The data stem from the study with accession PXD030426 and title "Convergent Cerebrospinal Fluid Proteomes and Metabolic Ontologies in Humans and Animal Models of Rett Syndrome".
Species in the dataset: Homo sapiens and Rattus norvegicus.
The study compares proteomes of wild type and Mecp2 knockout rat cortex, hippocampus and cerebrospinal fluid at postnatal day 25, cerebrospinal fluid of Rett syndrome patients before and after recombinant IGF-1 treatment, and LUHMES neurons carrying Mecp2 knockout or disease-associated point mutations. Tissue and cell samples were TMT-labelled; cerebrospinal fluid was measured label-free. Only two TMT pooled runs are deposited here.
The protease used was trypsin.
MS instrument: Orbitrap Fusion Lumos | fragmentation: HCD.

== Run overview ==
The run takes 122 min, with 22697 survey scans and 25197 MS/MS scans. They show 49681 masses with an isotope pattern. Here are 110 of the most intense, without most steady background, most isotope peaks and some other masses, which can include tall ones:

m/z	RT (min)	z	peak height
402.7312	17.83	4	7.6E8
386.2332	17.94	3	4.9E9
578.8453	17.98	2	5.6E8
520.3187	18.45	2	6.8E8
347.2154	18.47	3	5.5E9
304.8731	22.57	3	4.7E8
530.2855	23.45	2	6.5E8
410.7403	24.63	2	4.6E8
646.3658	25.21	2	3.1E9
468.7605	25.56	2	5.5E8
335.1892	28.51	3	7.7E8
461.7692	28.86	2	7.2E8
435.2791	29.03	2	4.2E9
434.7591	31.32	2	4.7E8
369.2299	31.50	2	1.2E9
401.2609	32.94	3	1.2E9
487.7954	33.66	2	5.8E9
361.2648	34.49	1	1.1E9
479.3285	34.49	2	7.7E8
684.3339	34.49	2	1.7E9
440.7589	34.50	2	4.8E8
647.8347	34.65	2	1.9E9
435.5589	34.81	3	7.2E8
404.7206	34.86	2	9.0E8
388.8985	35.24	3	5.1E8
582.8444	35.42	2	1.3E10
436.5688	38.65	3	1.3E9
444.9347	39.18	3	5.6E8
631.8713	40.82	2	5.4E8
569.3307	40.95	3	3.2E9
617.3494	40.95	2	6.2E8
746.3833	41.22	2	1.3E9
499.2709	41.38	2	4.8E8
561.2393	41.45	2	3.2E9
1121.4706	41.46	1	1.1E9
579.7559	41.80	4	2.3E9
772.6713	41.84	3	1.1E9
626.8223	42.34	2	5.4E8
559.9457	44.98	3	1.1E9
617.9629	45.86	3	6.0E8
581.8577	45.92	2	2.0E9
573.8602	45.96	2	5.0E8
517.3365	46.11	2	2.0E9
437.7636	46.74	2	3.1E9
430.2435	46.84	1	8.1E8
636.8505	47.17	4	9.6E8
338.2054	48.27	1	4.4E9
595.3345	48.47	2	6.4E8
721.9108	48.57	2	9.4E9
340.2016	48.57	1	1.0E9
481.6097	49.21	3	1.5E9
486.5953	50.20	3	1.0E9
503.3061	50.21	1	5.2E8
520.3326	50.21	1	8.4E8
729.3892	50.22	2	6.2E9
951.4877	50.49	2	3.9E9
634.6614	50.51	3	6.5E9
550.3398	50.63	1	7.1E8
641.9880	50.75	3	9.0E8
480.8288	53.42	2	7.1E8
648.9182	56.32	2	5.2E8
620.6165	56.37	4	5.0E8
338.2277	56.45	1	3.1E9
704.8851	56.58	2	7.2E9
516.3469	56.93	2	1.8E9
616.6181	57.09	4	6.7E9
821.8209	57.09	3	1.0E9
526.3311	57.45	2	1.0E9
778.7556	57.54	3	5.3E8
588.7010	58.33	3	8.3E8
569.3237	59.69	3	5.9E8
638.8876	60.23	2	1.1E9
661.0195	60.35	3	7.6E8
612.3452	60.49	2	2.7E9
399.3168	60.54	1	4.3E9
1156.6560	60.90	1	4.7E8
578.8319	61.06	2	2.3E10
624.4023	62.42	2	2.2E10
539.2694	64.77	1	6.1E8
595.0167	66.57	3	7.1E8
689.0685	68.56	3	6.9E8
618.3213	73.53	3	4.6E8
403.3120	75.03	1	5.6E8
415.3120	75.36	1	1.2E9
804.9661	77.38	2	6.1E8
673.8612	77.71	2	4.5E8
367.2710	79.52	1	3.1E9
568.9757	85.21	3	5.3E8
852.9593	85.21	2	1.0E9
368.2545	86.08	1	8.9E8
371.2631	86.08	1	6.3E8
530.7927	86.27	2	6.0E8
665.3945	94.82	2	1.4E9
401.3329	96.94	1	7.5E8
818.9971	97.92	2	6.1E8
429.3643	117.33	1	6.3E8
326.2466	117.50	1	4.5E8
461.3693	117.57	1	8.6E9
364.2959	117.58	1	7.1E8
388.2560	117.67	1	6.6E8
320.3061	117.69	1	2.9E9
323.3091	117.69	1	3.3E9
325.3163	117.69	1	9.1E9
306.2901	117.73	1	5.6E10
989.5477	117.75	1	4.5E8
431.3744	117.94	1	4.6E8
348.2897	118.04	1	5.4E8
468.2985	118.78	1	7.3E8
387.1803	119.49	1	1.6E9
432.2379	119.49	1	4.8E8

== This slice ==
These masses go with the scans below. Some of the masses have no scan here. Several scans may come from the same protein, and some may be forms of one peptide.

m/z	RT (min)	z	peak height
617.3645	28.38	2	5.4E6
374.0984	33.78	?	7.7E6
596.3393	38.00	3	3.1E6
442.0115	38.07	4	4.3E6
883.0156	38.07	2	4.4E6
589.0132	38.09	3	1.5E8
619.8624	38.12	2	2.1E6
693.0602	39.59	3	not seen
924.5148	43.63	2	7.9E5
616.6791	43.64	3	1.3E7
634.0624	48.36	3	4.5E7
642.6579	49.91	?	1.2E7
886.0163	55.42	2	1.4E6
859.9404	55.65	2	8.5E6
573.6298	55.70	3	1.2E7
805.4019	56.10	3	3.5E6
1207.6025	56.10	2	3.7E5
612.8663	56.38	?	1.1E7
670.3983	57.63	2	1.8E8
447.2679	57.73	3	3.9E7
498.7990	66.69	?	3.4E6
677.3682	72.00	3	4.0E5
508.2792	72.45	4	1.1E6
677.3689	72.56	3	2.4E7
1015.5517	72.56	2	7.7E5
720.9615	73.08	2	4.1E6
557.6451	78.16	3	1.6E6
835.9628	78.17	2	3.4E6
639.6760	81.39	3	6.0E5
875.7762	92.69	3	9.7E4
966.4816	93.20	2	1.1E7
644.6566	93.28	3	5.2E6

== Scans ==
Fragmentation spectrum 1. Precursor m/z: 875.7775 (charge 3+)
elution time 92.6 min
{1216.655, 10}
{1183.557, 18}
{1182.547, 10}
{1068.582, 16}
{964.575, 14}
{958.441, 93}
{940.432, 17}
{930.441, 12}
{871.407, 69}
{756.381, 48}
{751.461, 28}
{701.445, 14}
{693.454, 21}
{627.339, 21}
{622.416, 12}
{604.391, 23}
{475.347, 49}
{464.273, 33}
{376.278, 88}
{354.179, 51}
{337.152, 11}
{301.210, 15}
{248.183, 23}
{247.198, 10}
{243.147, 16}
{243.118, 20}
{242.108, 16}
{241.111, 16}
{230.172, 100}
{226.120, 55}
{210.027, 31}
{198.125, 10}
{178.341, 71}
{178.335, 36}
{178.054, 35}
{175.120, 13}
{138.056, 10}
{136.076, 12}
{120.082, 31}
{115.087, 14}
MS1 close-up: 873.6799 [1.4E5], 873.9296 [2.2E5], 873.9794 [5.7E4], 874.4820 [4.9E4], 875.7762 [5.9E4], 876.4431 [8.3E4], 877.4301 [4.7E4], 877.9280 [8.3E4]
Assignment: [+229.1629]-AYYEN[+0.9840]SPQQVFSTEFEVK[+229.1629] (very high, 99%)
Peak assignments:
376.278 y1
475.347 y2
604.391 y3
751.461 y4
1068.582 y7
301.210 b1
464.273 b2
627.339 b3
756.381 b4
871.407 b5
958.441 b6
1183.557 b8
940.432 b6-H2O
930.441 a6
198.125 PQ-CO internal
226.120 PQ internal
354.179 PQQ internal
120.082 imm. F
136.076 imm. Y
230.172 tag ion

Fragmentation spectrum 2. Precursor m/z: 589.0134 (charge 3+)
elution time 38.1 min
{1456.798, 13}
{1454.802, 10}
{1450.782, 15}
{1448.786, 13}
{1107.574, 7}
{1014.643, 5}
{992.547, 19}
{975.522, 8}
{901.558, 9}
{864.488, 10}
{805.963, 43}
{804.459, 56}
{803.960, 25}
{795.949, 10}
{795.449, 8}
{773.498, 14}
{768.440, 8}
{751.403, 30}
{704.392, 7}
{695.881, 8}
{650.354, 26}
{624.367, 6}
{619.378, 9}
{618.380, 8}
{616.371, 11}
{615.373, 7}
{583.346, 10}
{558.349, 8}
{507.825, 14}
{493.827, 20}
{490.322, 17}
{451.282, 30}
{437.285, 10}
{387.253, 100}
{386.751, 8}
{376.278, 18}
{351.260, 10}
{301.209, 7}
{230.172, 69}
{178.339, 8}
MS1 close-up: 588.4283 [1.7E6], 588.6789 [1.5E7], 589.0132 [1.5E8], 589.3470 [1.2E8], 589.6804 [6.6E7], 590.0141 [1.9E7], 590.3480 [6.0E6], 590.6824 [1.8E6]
Assignment: [+229.1629]-AK[+229.1629]DQLTC[+57.0215]NK[+229.1629] (very high, 99%)
Peak assignments:
376.278 y1
490.322 y2
650.354 y3
751.403 y4
864.488 y5
992.547 y6
1107.574 y7
301.209 b1
773.498 b3
387.253 b3²⁺
901.558 b4
451.282 b4²⁺
1014.643 b5
507.825 b5²⁺
558.349 b6²⁺
975.522 y6-NH3
583.346 parent-NH3³⁺
230.172 tag ion

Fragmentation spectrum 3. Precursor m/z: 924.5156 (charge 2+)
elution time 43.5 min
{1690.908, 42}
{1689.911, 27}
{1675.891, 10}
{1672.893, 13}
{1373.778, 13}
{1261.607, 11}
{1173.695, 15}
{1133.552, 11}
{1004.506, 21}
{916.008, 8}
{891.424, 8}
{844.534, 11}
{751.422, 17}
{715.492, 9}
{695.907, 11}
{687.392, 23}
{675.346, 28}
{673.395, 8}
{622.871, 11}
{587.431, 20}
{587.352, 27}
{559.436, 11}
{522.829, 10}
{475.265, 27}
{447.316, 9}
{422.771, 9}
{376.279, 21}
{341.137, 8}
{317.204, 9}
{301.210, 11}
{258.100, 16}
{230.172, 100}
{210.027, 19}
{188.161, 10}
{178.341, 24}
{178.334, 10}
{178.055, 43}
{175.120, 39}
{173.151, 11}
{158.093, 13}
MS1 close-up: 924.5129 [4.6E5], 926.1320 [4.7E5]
Assignment: [+229.1629]-K[+229.1629]QELSEAEQATR (very high, 99%)
Peak assignments:
175.120 y1
475.265 y4
675.346 y6
891.424 y8
1004.506 y9
1133.552 y10
1261.607 y11
587.431 b1
715.492 b2
844.534 b3
1173.695 b6
587.352 b6²⁺
622.871 b7²⁺
1373.778 b8
687.392 b8²⁺
751.422 b9²⁺
158.093 y1-NH3
559.436 a1
916.008 parent-NH3²⁺
230.172 tag ion

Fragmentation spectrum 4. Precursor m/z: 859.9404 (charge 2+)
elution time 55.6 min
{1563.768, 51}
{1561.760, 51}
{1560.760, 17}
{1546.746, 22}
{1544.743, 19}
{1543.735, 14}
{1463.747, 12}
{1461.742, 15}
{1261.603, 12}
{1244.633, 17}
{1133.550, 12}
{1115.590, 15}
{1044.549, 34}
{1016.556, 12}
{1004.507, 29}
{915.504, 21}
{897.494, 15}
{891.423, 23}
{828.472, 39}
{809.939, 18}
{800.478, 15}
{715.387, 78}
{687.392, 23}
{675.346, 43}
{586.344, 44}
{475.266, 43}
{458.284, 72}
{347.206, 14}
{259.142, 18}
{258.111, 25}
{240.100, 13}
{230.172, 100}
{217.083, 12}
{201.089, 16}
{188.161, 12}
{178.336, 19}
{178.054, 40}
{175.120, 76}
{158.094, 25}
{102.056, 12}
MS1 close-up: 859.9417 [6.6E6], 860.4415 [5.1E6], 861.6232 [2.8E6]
Compared with scan 3, the neutral mass is about 129.15 Da lighter. Shared peaks include that scan's y1, y4, y6, y8, y9, y10 and y11. Shifted by that mass: that scan's b1 to 458.284, b2 to 586.344, b3 to 715.387, b6 to 1044.549, b8 to 1244.633.
Assignment: [+229.1629]-K[+100.0160]QELSEAEQATR (high, 90%)
Peak assignments:
175.120 y1
347.206 y3
475.266 y4
675.346 y6
891.423 y8
1004.507 y9
1133.550 y10
1261.603 y11
458.284 b1
586.344 b2
715.387 b3
828.472 b4
915.504 b5
1044.549 b6
1115.590 b7
1244.633 b8
158.094 y1-NH3
259.142 y2-NH3
897.494 b5-H2O
687.392 a3
800.478 a4
1016.556 a6
201.089 EA internal
217.083 SE internal
240.100 QE-H2O internal
258.111 QE internal
102.056 imm. E
230.172 tag ion

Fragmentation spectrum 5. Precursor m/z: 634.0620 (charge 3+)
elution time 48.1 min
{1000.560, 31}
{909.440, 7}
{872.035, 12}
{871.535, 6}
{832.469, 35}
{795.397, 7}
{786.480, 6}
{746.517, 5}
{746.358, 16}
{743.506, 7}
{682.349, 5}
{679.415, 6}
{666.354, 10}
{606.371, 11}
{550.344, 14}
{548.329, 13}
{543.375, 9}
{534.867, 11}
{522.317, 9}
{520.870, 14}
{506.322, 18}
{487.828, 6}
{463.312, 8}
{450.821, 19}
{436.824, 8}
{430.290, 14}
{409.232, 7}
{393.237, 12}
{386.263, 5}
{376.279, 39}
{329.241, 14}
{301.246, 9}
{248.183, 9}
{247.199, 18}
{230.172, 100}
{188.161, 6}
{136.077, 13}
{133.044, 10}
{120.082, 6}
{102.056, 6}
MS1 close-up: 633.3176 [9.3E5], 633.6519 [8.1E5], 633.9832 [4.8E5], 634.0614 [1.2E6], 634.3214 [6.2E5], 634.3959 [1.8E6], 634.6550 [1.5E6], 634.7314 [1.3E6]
Assignment: [+229.1629]-VTIK[+229.1629]PAPETEK[+229.1629] (very high, 99%)
Peak assignments:
376.279 y1
606.371 y3
832.469 y5
1000.560 y7
679.415 y8²⁺
786.480 y10²⁺
329.241 b1
430.290 b2
543.375 b3
450.821 b4²⁺
534.867 b6²⁺
301.246 a1
102.056 imm. E
230.172 tag ion

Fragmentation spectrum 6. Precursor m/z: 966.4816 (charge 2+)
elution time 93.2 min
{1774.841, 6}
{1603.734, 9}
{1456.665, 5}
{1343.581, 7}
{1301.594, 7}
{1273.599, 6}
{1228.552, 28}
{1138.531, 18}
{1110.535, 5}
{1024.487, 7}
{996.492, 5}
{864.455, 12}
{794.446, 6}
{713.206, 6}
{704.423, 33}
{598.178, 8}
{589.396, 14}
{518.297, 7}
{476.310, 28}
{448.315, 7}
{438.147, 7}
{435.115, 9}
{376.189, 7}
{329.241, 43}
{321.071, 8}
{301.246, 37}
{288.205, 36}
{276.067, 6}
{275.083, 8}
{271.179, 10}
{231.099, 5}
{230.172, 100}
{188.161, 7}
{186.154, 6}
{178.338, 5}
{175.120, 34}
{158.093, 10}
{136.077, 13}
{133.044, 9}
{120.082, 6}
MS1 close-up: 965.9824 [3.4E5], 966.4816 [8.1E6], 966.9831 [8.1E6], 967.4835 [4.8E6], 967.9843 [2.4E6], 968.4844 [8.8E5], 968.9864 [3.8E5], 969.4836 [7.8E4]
Assignment: [+229.1629]-VFLDC[+57.0215]C[+57.0215]NYITELR (very high, 99%)
Peak assignments:
175.120 y1
288.205 y2
518.297 y4
794.446 y6
1228.552 y9
1343.581 y10
1456.665 y11
1603.734 y12
329.241 b1
476.310 b2
589.396 b3
704.423 b4
864.455 b5
1024.487 b6
1138.531 b7
1301.594 b8
158.093 y1-NH3
271.179 y2-NH3
301.246 a1
448.315 a2
996.492 a6
1110.535 a7
1273.599 a8
231.099 TE internal
275.083 C[+57.0215]N internal
276.067 DC[+57.0215] internal
321.071 C[+57.0215]C[+57.0215] internal
376.189 FLD internal
435.115 C[+57.0215]C[+57.0215]N internal
438.147 C[+57.0215]NY internal
598.178 C[+57.0215]C[+57.0215]NY internal
120.082 imm. F
133.044 imm. C(cam)
136.077 imm. Y
230.172 tag ion

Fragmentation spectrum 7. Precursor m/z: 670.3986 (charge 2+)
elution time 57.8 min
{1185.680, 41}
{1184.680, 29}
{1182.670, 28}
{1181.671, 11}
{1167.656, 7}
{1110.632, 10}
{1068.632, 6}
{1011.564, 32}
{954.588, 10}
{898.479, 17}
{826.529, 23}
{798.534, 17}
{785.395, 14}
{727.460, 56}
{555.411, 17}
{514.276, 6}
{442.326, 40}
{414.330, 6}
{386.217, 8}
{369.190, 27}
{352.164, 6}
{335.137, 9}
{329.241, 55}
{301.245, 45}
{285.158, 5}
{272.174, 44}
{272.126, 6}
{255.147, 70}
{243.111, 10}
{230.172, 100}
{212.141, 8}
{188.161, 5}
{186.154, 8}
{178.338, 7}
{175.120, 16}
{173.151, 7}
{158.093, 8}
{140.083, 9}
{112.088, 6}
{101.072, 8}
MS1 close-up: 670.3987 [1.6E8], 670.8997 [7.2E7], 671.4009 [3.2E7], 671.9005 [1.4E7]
Assignment: [+229.1629]-VLLDGVQNPR (very high, 99%)
Peak assignments:
175.120 y1
272.174 y2
386.217 y3
514.276 y4
785.395 y7
898.479 y8
1011.564 y9
329.241 b1
442.326 b2
555.411 b3
727.460 b5
826.529 b6
954.588 b7
1068.632 b8
158.093 y1-NH3
255.147 y2-NH3
369.190 y3-NH3
301.245 a1
414.330 a2
798.534 a6
243.111 QN internal
272.126 DGV internal
285.158 GVQ internal
101.072 imm. Q
112.088 imm. R-NH3
230.172 tag ion

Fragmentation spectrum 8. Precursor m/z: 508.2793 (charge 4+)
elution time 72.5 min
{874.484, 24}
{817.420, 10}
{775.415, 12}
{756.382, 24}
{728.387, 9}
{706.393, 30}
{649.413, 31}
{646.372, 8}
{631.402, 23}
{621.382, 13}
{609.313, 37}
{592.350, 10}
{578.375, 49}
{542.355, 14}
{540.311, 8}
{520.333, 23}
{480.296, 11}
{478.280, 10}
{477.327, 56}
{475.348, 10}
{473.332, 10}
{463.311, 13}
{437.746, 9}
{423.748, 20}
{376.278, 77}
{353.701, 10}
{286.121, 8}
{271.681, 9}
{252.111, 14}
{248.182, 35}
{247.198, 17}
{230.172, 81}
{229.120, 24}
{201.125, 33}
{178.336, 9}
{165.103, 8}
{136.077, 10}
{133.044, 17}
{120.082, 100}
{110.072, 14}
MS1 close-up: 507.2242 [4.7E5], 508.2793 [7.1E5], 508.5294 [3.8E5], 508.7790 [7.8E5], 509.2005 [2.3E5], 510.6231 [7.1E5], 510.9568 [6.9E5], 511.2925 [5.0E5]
Assignment: VELLHNPAFC[+57.0215]SLATTK[+229.1629] (very high, 99%)
Peak assignments:
376.278 y1
477.327 y2
578.375 y3
649.413 y4
229.120 b2
592.350 b5
706.393 b6
353.701 b6²⁺
874.484 b8
437.746 b8²⁺
631.402 y4-H2O
201.125 a2
252.111 HN internal
478.280 LLHN internal
110.072 imm. H
120.082 imm. F
133.044 imm. C(cam)
230.172 tag ion

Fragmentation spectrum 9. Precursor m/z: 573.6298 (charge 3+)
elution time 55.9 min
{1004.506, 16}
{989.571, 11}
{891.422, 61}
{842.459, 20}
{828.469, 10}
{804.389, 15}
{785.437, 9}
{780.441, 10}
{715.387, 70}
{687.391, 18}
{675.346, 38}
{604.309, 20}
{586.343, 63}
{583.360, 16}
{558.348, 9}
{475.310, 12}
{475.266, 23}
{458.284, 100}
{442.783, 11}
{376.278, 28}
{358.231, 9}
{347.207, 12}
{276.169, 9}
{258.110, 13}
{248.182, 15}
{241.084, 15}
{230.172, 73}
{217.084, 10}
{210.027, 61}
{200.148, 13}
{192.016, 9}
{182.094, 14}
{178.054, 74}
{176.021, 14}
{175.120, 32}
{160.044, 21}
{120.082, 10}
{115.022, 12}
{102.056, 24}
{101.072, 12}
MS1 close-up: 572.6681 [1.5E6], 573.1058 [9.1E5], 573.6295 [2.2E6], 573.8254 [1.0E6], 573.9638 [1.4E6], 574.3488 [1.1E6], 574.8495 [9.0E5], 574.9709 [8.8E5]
Same neutral mass as scan 4, in a different charge state and at about the same time. Recurring here: that scan's b3, b4, y1, y3, y4, y6, y8 and y9.
Assignment: [+229.1629]-K[+100.0160]QELSEAEQATR (high, 90%)
Peak assignments:
175.120 y1
276.169 y2
347.207 y3
475.266 y4
604.309 y5
675.346 y6
804.389 y7
891.422 y8
1004.506 y9
458.284 b1
586.343 b2
715.387 b3
828.469 b4
558.348 a2
687.391 a3
217.084 SE internal
258.110 QE internal
101.072 imm. Q
102.056 imm. E
230.172 tag ion

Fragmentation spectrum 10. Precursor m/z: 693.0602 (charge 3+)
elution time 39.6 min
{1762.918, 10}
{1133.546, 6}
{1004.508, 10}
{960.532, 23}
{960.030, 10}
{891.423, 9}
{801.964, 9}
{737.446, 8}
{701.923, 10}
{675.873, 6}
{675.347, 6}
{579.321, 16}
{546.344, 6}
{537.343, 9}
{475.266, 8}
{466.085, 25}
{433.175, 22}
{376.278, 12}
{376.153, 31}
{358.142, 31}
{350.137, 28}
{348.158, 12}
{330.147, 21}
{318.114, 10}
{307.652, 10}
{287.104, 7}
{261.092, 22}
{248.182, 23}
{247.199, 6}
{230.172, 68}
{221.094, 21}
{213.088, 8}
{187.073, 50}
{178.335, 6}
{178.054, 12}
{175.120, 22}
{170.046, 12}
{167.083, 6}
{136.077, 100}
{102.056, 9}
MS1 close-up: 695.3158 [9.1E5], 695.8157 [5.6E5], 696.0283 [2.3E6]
Relative to scan 3, the neutral mass is about 229.14 Da heavier. The peaks in common include that scan's y1, y4, y6, y8, y9 and y10. Shifted by that mass, divided by the ion's charge: that scan's b6²⁺ to 701.923 (b8²⁺ here), b7²⁺ to 737.446 (b9²⁺ here), b8²⁺ to 801.964 (b10²⁺ here).
Assignment: TK[+229.1629]K[+229.1629]QELSEAEQATR (high, 90%)
Peak assignments:
175.120 y1
475.266 y4
675.347 y6
891.423 y8
1004.508 y9
1133.546 y10
537.343 b5²⁺
701.923 b8²⁺
737.446 b9²⁺
801.964 b10²⁺
102.056 imm. E
230.172 tag ion

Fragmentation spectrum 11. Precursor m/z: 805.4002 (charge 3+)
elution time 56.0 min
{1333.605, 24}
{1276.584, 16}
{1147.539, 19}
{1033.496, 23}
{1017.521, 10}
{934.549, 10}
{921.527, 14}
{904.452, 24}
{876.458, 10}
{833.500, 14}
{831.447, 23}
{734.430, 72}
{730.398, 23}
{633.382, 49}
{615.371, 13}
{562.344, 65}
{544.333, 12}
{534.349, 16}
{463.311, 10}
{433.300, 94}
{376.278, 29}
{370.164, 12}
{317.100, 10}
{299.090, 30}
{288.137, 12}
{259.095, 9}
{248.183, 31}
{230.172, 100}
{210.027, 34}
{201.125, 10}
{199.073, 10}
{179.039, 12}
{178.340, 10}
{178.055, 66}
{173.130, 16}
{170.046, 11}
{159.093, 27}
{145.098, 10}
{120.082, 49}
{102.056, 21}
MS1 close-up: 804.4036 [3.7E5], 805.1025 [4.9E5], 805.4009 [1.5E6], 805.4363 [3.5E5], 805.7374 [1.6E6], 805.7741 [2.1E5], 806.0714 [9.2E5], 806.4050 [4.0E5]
Assignment: [+229.1629]-SEETK[+100.0160]ENEGFTVTAEGK[+229.1629] (high, 90%)
Peak assignments:
376.278 y1
433.300 y2
562.344 y3
633.382 y4
734.430 y5
833.500 y6
934.549 y7
904.452 b5
1033.496 b6
1147.539 b7
1276.584 b8
1333.605 b9
544.333 y3-H2O
615.371 y4-H2O
876.458 a5
173.130 TV-CO internal
201.125 TV internal
259.095 EE internal
102.056 imm. E
120.082 imm. F
230.172 tag ion

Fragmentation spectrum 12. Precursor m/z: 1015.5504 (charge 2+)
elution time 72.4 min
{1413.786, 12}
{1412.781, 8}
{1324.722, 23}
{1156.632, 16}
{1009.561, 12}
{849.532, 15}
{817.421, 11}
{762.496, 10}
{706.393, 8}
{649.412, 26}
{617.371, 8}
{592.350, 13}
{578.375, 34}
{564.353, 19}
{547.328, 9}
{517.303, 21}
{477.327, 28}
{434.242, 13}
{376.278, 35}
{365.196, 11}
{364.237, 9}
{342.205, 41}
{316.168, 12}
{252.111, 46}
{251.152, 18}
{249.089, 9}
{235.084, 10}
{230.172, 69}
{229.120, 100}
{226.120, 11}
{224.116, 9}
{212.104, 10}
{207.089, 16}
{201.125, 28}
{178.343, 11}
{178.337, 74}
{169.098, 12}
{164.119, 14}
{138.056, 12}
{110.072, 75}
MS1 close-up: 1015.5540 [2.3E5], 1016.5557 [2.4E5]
Same neutral mass as scan 8, at another charge and at about the same time. The peaks in common include scan 8's b2, b5, b6, y1, y2, y3 and y4.
Assignment: VELLHNPAFC[+57.0215]SLATTK[+229.1629] (very high, 99%)
Peak assignments:
376.278 y1
477.327 y2
578.375 y3
649.412 y4
762.496 y5
849.532 y6
1009.561 y7
1156.632 y8
1324.722 y10
229.120 b2
342.205 b3
592.350 b5
706.393 b6
201.125 a2
564.353 a5
169.098 PA internal
212.104 NP internal
224.116 HN-CO internal
251.152 LH internal
252.111 HN internal
316.168 PAF internal
364.237 LLH internal
365.196 LHN internal
110.072 imm. H
230.172 tag ion

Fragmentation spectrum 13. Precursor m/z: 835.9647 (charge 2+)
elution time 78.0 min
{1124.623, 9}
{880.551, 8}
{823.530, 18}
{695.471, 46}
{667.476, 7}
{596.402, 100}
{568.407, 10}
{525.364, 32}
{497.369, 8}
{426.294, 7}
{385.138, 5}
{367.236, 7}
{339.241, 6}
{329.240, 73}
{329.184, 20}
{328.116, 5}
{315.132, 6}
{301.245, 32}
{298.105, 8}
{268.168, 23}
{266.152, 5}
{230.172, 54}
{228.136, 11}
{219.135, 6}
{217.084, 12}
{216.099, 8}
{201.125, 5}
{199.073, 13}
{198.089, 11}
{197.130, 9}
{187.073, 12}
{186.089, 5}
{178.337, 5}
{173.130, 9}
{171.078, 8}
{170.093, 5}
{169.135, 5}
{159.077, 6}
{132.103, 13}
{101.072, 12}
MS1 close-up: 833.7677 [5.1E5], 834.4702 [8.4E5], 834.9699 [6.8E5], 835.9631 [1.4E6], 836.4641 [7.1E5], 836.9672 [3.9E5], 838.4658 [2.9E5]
Assignment: [+229.1629]-VPVAVQGEDTVQSL (very high, 99%)
Peak assignments:
132.103 y1
219.135 y2
329.240 b1
426.294 b2
525.364 b3
596.402 b4
695.471 b5
823.530 b6
880.551 b7
1124.623 b9
201.125 y2-H2O
329.184 y3-H2O
301.245 a1
497.369 a3
568.407 a4
667.476 a5
159.077 GE-CO internal
169.135 PV-CO internal
186.089 QG internal
187.073 GE internal
197.130 PV internal
198.089 QS-H2O internal
199.073 DT-H2O internal
216.099 QS internal
217.084 DT internal
228.136 VQ internal
268.168 PVA internal
315.132 QGE internal
367.236 PVAV internal
101.072 imm. Q
230.172 tag ion

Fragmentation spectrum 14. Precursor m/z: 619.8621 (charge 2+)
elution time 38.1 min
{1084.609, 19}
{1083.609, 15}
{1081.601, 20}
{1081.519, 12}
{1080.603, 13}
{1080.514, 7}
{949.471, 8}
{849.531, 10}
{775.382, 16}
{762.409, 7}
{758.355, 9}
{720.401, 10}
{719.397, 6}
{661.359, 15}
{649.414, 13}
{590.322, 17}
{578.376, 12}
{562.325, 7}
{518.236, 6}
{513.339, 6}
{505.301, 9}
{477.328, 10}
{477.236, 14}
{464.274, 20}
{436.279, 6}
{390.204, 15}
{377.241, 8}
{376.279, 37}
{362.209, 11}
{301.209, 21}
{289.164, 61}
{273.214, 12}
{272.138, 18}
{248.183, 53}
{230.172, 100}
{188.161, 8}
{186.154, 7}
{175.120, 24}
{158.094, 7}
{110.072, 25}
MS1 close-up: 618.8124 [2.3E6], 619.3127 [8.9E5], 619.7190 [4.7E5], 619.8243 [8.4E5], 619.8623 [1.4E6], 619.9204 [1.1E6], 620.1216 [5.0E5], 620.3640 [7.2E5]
Compared with scan 12, this peptide measures about 791.38 Da lighter. The peaks in common include that scan's y1, y2, y3, y4 and y6.
Assignment: [+229.1629]-C[+57.0215]SLATTK[+229.1629] (very high, 99%)
Peak assignments:
376.279 y1
477.328 y2
578.376 y3
649.414 y4
849.531 y6
390.204 b1
477.236 b2
590.322 b3
661.359 b4
762.409 b5
362.209 a1
562.325 a3
230.172 tag ion

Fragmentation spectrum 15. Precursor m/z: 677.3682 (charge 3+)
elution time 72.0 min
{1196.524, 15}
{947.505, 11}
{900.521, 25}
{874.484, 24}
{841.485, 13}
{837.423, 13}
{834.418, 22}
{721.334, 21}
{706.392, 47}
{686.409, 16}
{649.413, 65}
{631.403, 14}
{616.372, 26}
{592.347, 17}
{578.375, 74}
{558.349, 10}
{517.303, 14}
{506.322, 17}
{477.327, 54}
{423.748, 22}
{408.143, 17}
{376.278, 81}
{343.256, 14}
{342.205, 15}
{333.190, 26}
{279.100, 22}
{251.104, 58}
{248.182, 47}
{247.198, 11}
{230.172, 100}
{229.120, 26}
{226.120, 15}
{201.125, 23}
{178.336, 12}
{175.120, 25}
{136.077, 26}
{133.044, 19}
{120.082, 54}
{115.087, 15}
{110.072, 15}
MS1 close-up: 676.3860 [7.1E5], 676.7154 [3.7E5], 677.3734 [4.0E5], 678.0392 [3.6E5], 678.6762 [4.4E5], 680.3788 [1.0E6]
The same neutral mass as scan 12, in a different charge state and at about the same time. The peaks in common include scan 12's b2, b3, b5, b6, y1, y2, y3 and y4.
Assignment: VELLHNPAFC[+57.0215]SLATTK[+229.1629] (very high, 99%)
Peak assignments:
376.278 y1
477.327 y2
578.375 y3
649.413 y4
229.120 b2
342.205 b3
592.347 b5
706.392 b6
874.484 b8
631.403 y4-H2O
201.125 a2
110.072 imm. H
120.082 imm. F
133.044 imm. C(cam)
230.172 tag ion

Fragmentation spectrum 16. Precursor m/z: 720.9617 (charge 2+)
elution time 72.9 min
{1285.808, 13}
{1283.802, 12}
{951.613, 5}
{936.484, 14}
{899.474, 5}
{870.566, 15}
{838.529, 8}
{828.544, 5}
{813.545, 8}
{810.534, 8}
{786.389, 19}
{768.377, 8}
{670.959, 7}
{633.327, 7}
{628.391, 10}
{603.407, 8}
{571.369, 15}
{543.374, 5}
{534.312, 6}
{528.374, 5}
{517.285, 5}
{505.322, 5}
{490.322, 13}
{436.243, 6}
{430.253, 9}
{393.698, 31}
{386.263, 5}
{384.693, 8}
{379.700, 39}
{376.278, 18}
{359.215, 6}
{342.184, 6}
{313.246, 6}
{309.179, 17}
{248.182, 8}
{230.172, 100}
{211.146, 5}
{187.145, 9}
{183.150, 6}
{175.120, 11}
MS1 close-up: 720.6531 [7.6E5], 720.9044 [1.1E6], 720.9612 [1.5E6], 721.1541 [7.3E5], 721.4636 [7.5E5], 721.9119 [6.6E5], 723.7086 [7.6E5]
Assignment: [+229.1629]-LK[+100.0160]GPLLNK[+229.1629] (high, 90%)
Peak assignments:
376.278 y1
490.322 y2
603.407 y3
813.545 y5
870.566 y6
571.369 b2
628.391 b3
838.529 b5
951.613 b6
543.374 a2
810.534 a5
230.172 tag ion

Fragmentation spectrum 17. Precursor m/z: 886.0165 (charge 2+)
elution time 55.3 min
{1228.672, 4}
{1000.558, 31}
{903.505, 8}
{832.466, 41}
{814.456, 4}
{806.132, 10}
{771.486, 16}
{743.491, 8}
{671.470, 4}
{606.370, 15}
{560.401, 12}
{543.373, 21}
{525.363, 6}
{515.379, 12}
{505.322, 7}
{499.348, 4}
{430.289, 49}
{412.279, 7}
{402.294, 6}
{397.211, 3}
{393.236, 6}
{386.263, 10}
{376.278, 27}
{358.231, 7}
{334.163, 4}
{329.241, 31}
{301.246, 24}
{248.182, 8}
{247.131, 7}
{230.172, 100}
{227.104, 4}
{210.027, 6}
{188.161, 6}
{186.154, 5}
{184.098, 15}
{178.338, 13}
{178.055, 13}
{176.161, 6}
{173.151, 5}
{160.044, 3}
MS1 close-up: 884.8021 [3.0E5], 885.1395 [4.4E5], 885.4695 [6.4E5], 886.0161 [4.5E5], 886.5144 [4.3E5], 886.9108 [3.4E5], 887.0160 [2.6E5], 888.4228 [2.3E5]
Compared with scan 5, this peptide measures about 129.15 Da lighter. Recurring here: scan 5's b1, b2, b3, y1, y3, y5 and y7.
Assignment: [+229.1629]-VTIK[+100.0160]PAPETEK[+229.1629] (high, 90%)
Peak assignments:
376.278 y1
505.322 y2
606.370 y3
832.466 y5
903.505 y6
1000.558 y7
1228.672 y8
329.241 b1
430.289 b2
543.373 b3
771.486 b4
814.456 y5-H2O
412.279 b2-H2O
525.363 b3-H2O
301.246 a1
402.294 a2
515.379 a3
743.491 a4
227.104 PE internal
397.211 K[+100.0160]PA internal
230.172 tag ion

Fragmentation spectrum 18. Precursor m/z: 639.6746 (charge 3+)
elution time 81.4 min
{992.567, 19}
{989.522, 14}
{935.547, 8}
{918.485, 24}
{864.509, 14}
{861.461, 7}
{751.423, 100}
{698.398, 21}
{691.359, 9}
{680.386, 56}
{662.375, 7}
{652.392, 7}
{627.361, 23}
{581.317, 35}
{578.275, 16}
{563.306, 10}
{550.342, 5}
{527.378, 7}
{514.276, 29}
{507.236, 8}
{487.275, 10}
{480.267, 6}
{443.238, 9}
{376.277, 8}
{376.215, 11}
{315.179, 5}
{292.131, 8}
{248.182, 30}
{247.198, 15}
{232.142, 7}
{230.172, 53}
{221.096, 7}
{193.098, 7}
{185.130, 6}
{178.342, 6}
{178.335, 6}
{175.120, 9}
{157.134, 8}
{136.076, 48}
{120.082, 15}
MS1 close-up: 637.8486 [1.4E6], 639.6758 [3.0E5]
Assignment: [+229.1629]-SYTVAIAGYALAQM[+15.9949]GR (very high, 99%)
Peak assignments:
175.120 y1
232.142 y2
507.236 y4
578.275 y5
691.359 y6
480.267 b2
581.317 b3
680.386 b4
751.423 b5
864.509 b6
935.547 b7
992.567 b8
315.179 y3-CH4SO
443.238 y4-CH4SO
514.276 y5-CH4SO
627.361 y6-CH4SO
698.398 y7-CH4SO
861.461 y8-CH4SO
918.485 y9-CH4SO
989.522 y10-CH4SO
563.306 b3-H2O
662.375 b4-H2O
652.392 a4
157.134 AI-CO internal
185.130 AI internal
292.131 AGY internal
136.076 imm. Y
230.172 tag ion

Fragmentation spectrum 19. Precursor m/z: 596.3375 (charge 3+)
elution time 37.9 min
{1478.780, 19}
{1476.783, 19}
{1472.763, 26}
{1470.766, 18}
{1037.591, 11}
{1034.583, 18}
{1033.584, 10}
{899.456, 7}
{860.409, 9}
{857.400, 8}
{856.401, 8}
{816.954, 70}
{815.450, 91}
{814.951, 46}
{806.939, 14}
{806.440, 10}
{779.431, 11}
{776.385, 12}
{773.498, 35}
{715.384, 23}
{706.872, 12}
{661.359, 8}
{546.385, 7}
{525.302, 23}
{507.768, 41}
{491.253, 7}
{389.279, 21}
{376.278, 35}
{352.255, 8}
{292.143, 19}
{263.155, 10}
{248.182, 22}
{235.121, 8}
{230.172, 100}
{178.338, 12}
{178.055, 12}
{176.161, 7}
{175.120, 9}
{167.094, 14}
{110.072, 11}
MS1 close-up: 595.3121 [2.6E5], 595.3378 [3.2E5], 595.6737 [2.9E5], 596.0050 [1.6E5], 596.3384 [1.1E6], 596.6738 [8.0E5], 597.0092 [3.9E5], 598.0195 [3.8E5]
Assignment: unknown

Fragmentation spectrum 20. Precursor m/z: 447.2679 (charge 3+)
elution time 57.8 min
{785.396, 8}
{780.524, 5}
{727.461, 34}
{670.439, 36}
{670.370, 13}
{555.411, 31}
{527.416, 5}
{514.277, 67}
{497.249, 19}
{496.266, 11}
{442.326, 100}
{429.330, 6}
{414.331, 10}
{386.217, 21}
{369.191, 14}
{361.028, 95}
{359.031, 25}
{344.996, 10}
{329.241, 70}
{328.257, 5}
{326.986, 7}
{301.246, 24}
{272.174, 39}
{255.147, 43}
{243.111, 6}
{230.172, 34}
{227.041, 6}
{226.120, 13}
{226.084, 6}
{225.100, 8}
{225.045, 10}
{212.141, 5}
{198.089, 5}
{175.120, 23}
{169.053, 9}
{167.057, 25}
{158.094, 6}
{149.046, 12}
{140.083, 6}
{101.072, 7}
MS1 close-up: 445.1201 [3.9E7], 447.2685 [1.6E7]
Same neutral mass as scan 7, at another charge and at about the same time. Recurring here: that scan's b2, b3, b5, y1, y2, y3, y4 and y7.
Assignment: [+229.1629]-VLLDGVQNPR (very high, 99%)
Peak assignments:
175.120 y1
272.174 y2
386.217 y3
514.277 y4
670.370 y6
785.396 y7
329.241 b1
442.326 b2
555.411 b3
670.439 b4
727.461 b5
158.094 y1-NH3
255.147 y2-NH3
369.191 y3-NH3
496.266 y4-H2O
497.249 y4-NH3
301.246 a1
414.331 a2
527.416 a3
243.111 QN internal
101.072 imm. Q
230.172 tag ion

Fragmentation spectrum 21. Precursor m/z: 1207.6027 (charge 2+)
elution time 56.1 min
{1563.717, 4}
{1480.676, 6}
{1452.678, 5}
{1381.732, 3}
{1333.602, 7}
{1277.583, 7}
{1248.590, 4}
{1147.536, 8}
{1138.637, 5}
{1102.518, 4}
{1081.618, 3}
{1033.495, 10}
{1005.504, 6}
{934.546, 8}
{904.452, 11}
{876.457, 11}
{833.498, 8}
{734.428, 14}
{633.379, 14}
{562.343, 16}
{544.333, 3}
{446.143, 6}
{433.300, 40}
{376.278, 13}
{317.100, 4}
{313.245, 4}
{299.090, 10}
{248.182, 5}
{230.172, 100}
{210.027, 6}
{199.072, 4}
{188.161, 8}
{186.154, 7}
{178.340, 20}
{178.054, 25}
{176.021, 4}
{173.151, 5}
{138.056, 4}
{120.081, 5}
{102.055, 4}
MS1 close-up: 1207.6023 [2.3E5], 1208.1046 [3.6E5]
The same neutral mass as scan 11, in a different charge state and at about the same time. Recurring here: that scan's b9, y1, y2, y3, y4, y5, y6 and y7.
Assignment: [+229.1629]-SEETK[+100.0160]ENEGFTVTAEGK[+229.1629] (high, 90%)
Peak assignments:
376.278 y1
433.300 y2
562.343 y3
633.379 y4
734.428 y5
833.498 y6
934.546 y7
1081.618 y8
1138.637 y9
1381.732 y11
904.452 b5
1033.495 b6
1147.536 b7
1333.602 b9
1480.676 b10
544.333 y3-H2O
1563.717 b11-H2O
876.457 a5
1005.504 a6
1452.678 a10
102.055 imm. E
120.081 imm. F
230.172 tag ion

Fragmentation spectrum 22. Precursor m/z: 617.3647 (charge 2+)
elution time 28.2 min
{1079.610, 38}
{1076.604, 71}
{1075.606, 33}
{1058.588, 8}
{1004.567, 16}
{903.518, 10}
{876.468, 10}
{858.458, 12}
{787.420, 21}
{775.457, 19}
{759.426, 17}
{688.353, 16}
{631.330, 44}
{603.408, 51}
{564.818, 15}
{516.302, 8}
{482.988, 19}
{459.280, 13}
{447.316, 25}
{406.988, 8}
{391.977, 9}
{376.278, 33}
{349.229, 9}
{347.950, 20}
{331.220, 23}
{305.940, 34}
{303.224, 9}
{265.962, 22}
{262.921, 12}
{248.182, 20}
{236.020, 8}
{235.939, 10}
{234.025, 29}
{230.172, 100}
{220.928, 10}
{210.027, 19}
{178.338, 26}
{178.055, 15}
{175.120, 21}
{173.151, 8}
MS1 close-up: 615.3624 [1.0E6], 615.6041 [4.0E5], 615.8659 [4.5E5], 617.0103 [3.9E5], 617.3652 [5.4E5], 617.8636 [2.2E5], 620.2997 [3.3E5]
Assignment: [+229.1629]-TQGDGVAK[+229.1629] (very high, 99%)
Peak assignments:
376.278 y1
447.316 y2
603.408 y4
775.457 y6
903.518 y7
331.220 b1
459.280 b2
516.302 b3
631.330 b4
688.353 b5
787.420 b6
858.458 b7
303.224 a1
759.426 a6
230.172 tag ion

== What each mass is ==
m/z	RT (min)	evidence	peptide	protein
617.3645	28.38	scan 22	[+229.1629]-TQGDGVAK[+229.1629]	C3
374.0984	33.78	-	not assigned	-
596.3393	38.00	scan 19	not assigned	-
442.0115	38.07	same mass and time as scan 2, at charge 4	[+229.1629]-AK[+229.1629]DQLTC[+57.0215]NK[+229.1629]	C3
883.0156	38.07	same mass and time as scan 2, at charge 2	[+229.1629]-AK[+229.1629]DQLTC[+57.0215]NK[+229.1629]	C3
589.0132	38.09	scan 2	[+229.1629]-AK[+229.1629]DQLTC[+57.0215]NK[+229.1629]	C3
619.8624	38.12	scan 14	[+229.1629]-C[+57.0215]SLATTK[+229.1629]	C3
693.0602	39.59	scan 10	TK[+229.1629]K[+229.1629]QELSEAEQATR	C3
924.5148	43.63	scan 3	[+229.1629]-K[+229.1629]QELSEAEQATR	C3
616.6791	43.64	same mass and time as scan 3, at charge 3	[+229.1629]-K[+229.1629]QELSEAEQATR	C3
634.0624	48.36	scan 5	[+229.1629]-VTIK[+229.1629]PAPETEK[+229.1629]	C3
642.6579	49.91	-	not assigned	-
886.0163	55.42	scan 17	[+229.1629]-VTIK[+100.0160]PAPETEK[+229.1629]	C3
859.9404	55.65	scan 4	[+229.1629]-K[+100.0160]QELSEAEQATR	C3
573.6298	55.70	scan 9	[+229.1629]-K[+100.0160]QELSEAEQATR	C3
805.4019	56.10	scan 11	[+229.1629]-SEETK[+100.0160]ENEGFTVTAEGK[+229.1629]	C3
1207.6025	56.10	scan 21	[+229.1629]-SEETK[+100.0160]ENEGFTVTAEGK[+229.1629]	C3
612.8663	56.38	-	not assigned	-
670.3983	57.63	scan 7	[+229.1629]-VLLDGVQNPR	C3
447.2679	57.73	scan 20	[+229.1629]-VLLDGVQNPR	C3
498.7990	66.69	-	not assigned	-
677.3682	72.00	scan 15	VELLHNPAFC[+57.0215]SLATTK[+229.1629]	C3
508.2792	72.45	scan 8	VELLHNPAFC[+57.0215]SLATTK[+229.1629]	C3
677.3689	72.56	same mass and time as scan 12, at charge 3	VELLHNPAFC[+57.0215]SLATTK[+229.1629]	C3
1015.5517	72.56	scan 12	VELLHNPAFC[+57.0215]SLATTK[+229.1629]	C3
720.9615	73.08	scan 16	[+229.1629]-LK[+100.0160]GPLLNK[+229.1629]	C3
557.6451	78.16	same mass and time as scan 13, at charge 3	[+229.1629]-VPVAVQGEDTVQSL	C3
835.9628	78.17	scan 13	[+229.1629]-VPVAVQGEDTVQSL	C3
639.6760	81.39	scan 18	[+229.1629]-SYTVAIAGYALAQM[+15.9949]GR	C3
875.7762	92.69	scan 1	[+229.1629]-AYYEN[+0.9840]SPQQVFSTEFEVK[+229.1629]	C3
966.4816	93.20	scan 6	[+229.1629]-VFLDC[+57.0215]C[+57.0215]NYITELR	C3
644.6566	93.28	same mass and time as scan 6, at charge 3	[+229.1629]-VFLDC[+57.0215]C[+57.0215]NYITELR	C3

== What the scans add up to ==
- Scans 1, 2, 3, 4, 5, 6, 7, 8, 9, 10, 11, 12, 13, 14, 15, 16, 17, 18, 20, 21 and 22: 14 peptides of Complement C3 (C3, P01024, Homo sapiens). These scans cover residues 208-225, 306-315, 387-408, 426-439, 723-735, 864-879, 1186-1209, 1321-1337, 1352-1360 and 1365-1375 of its 1663 residues.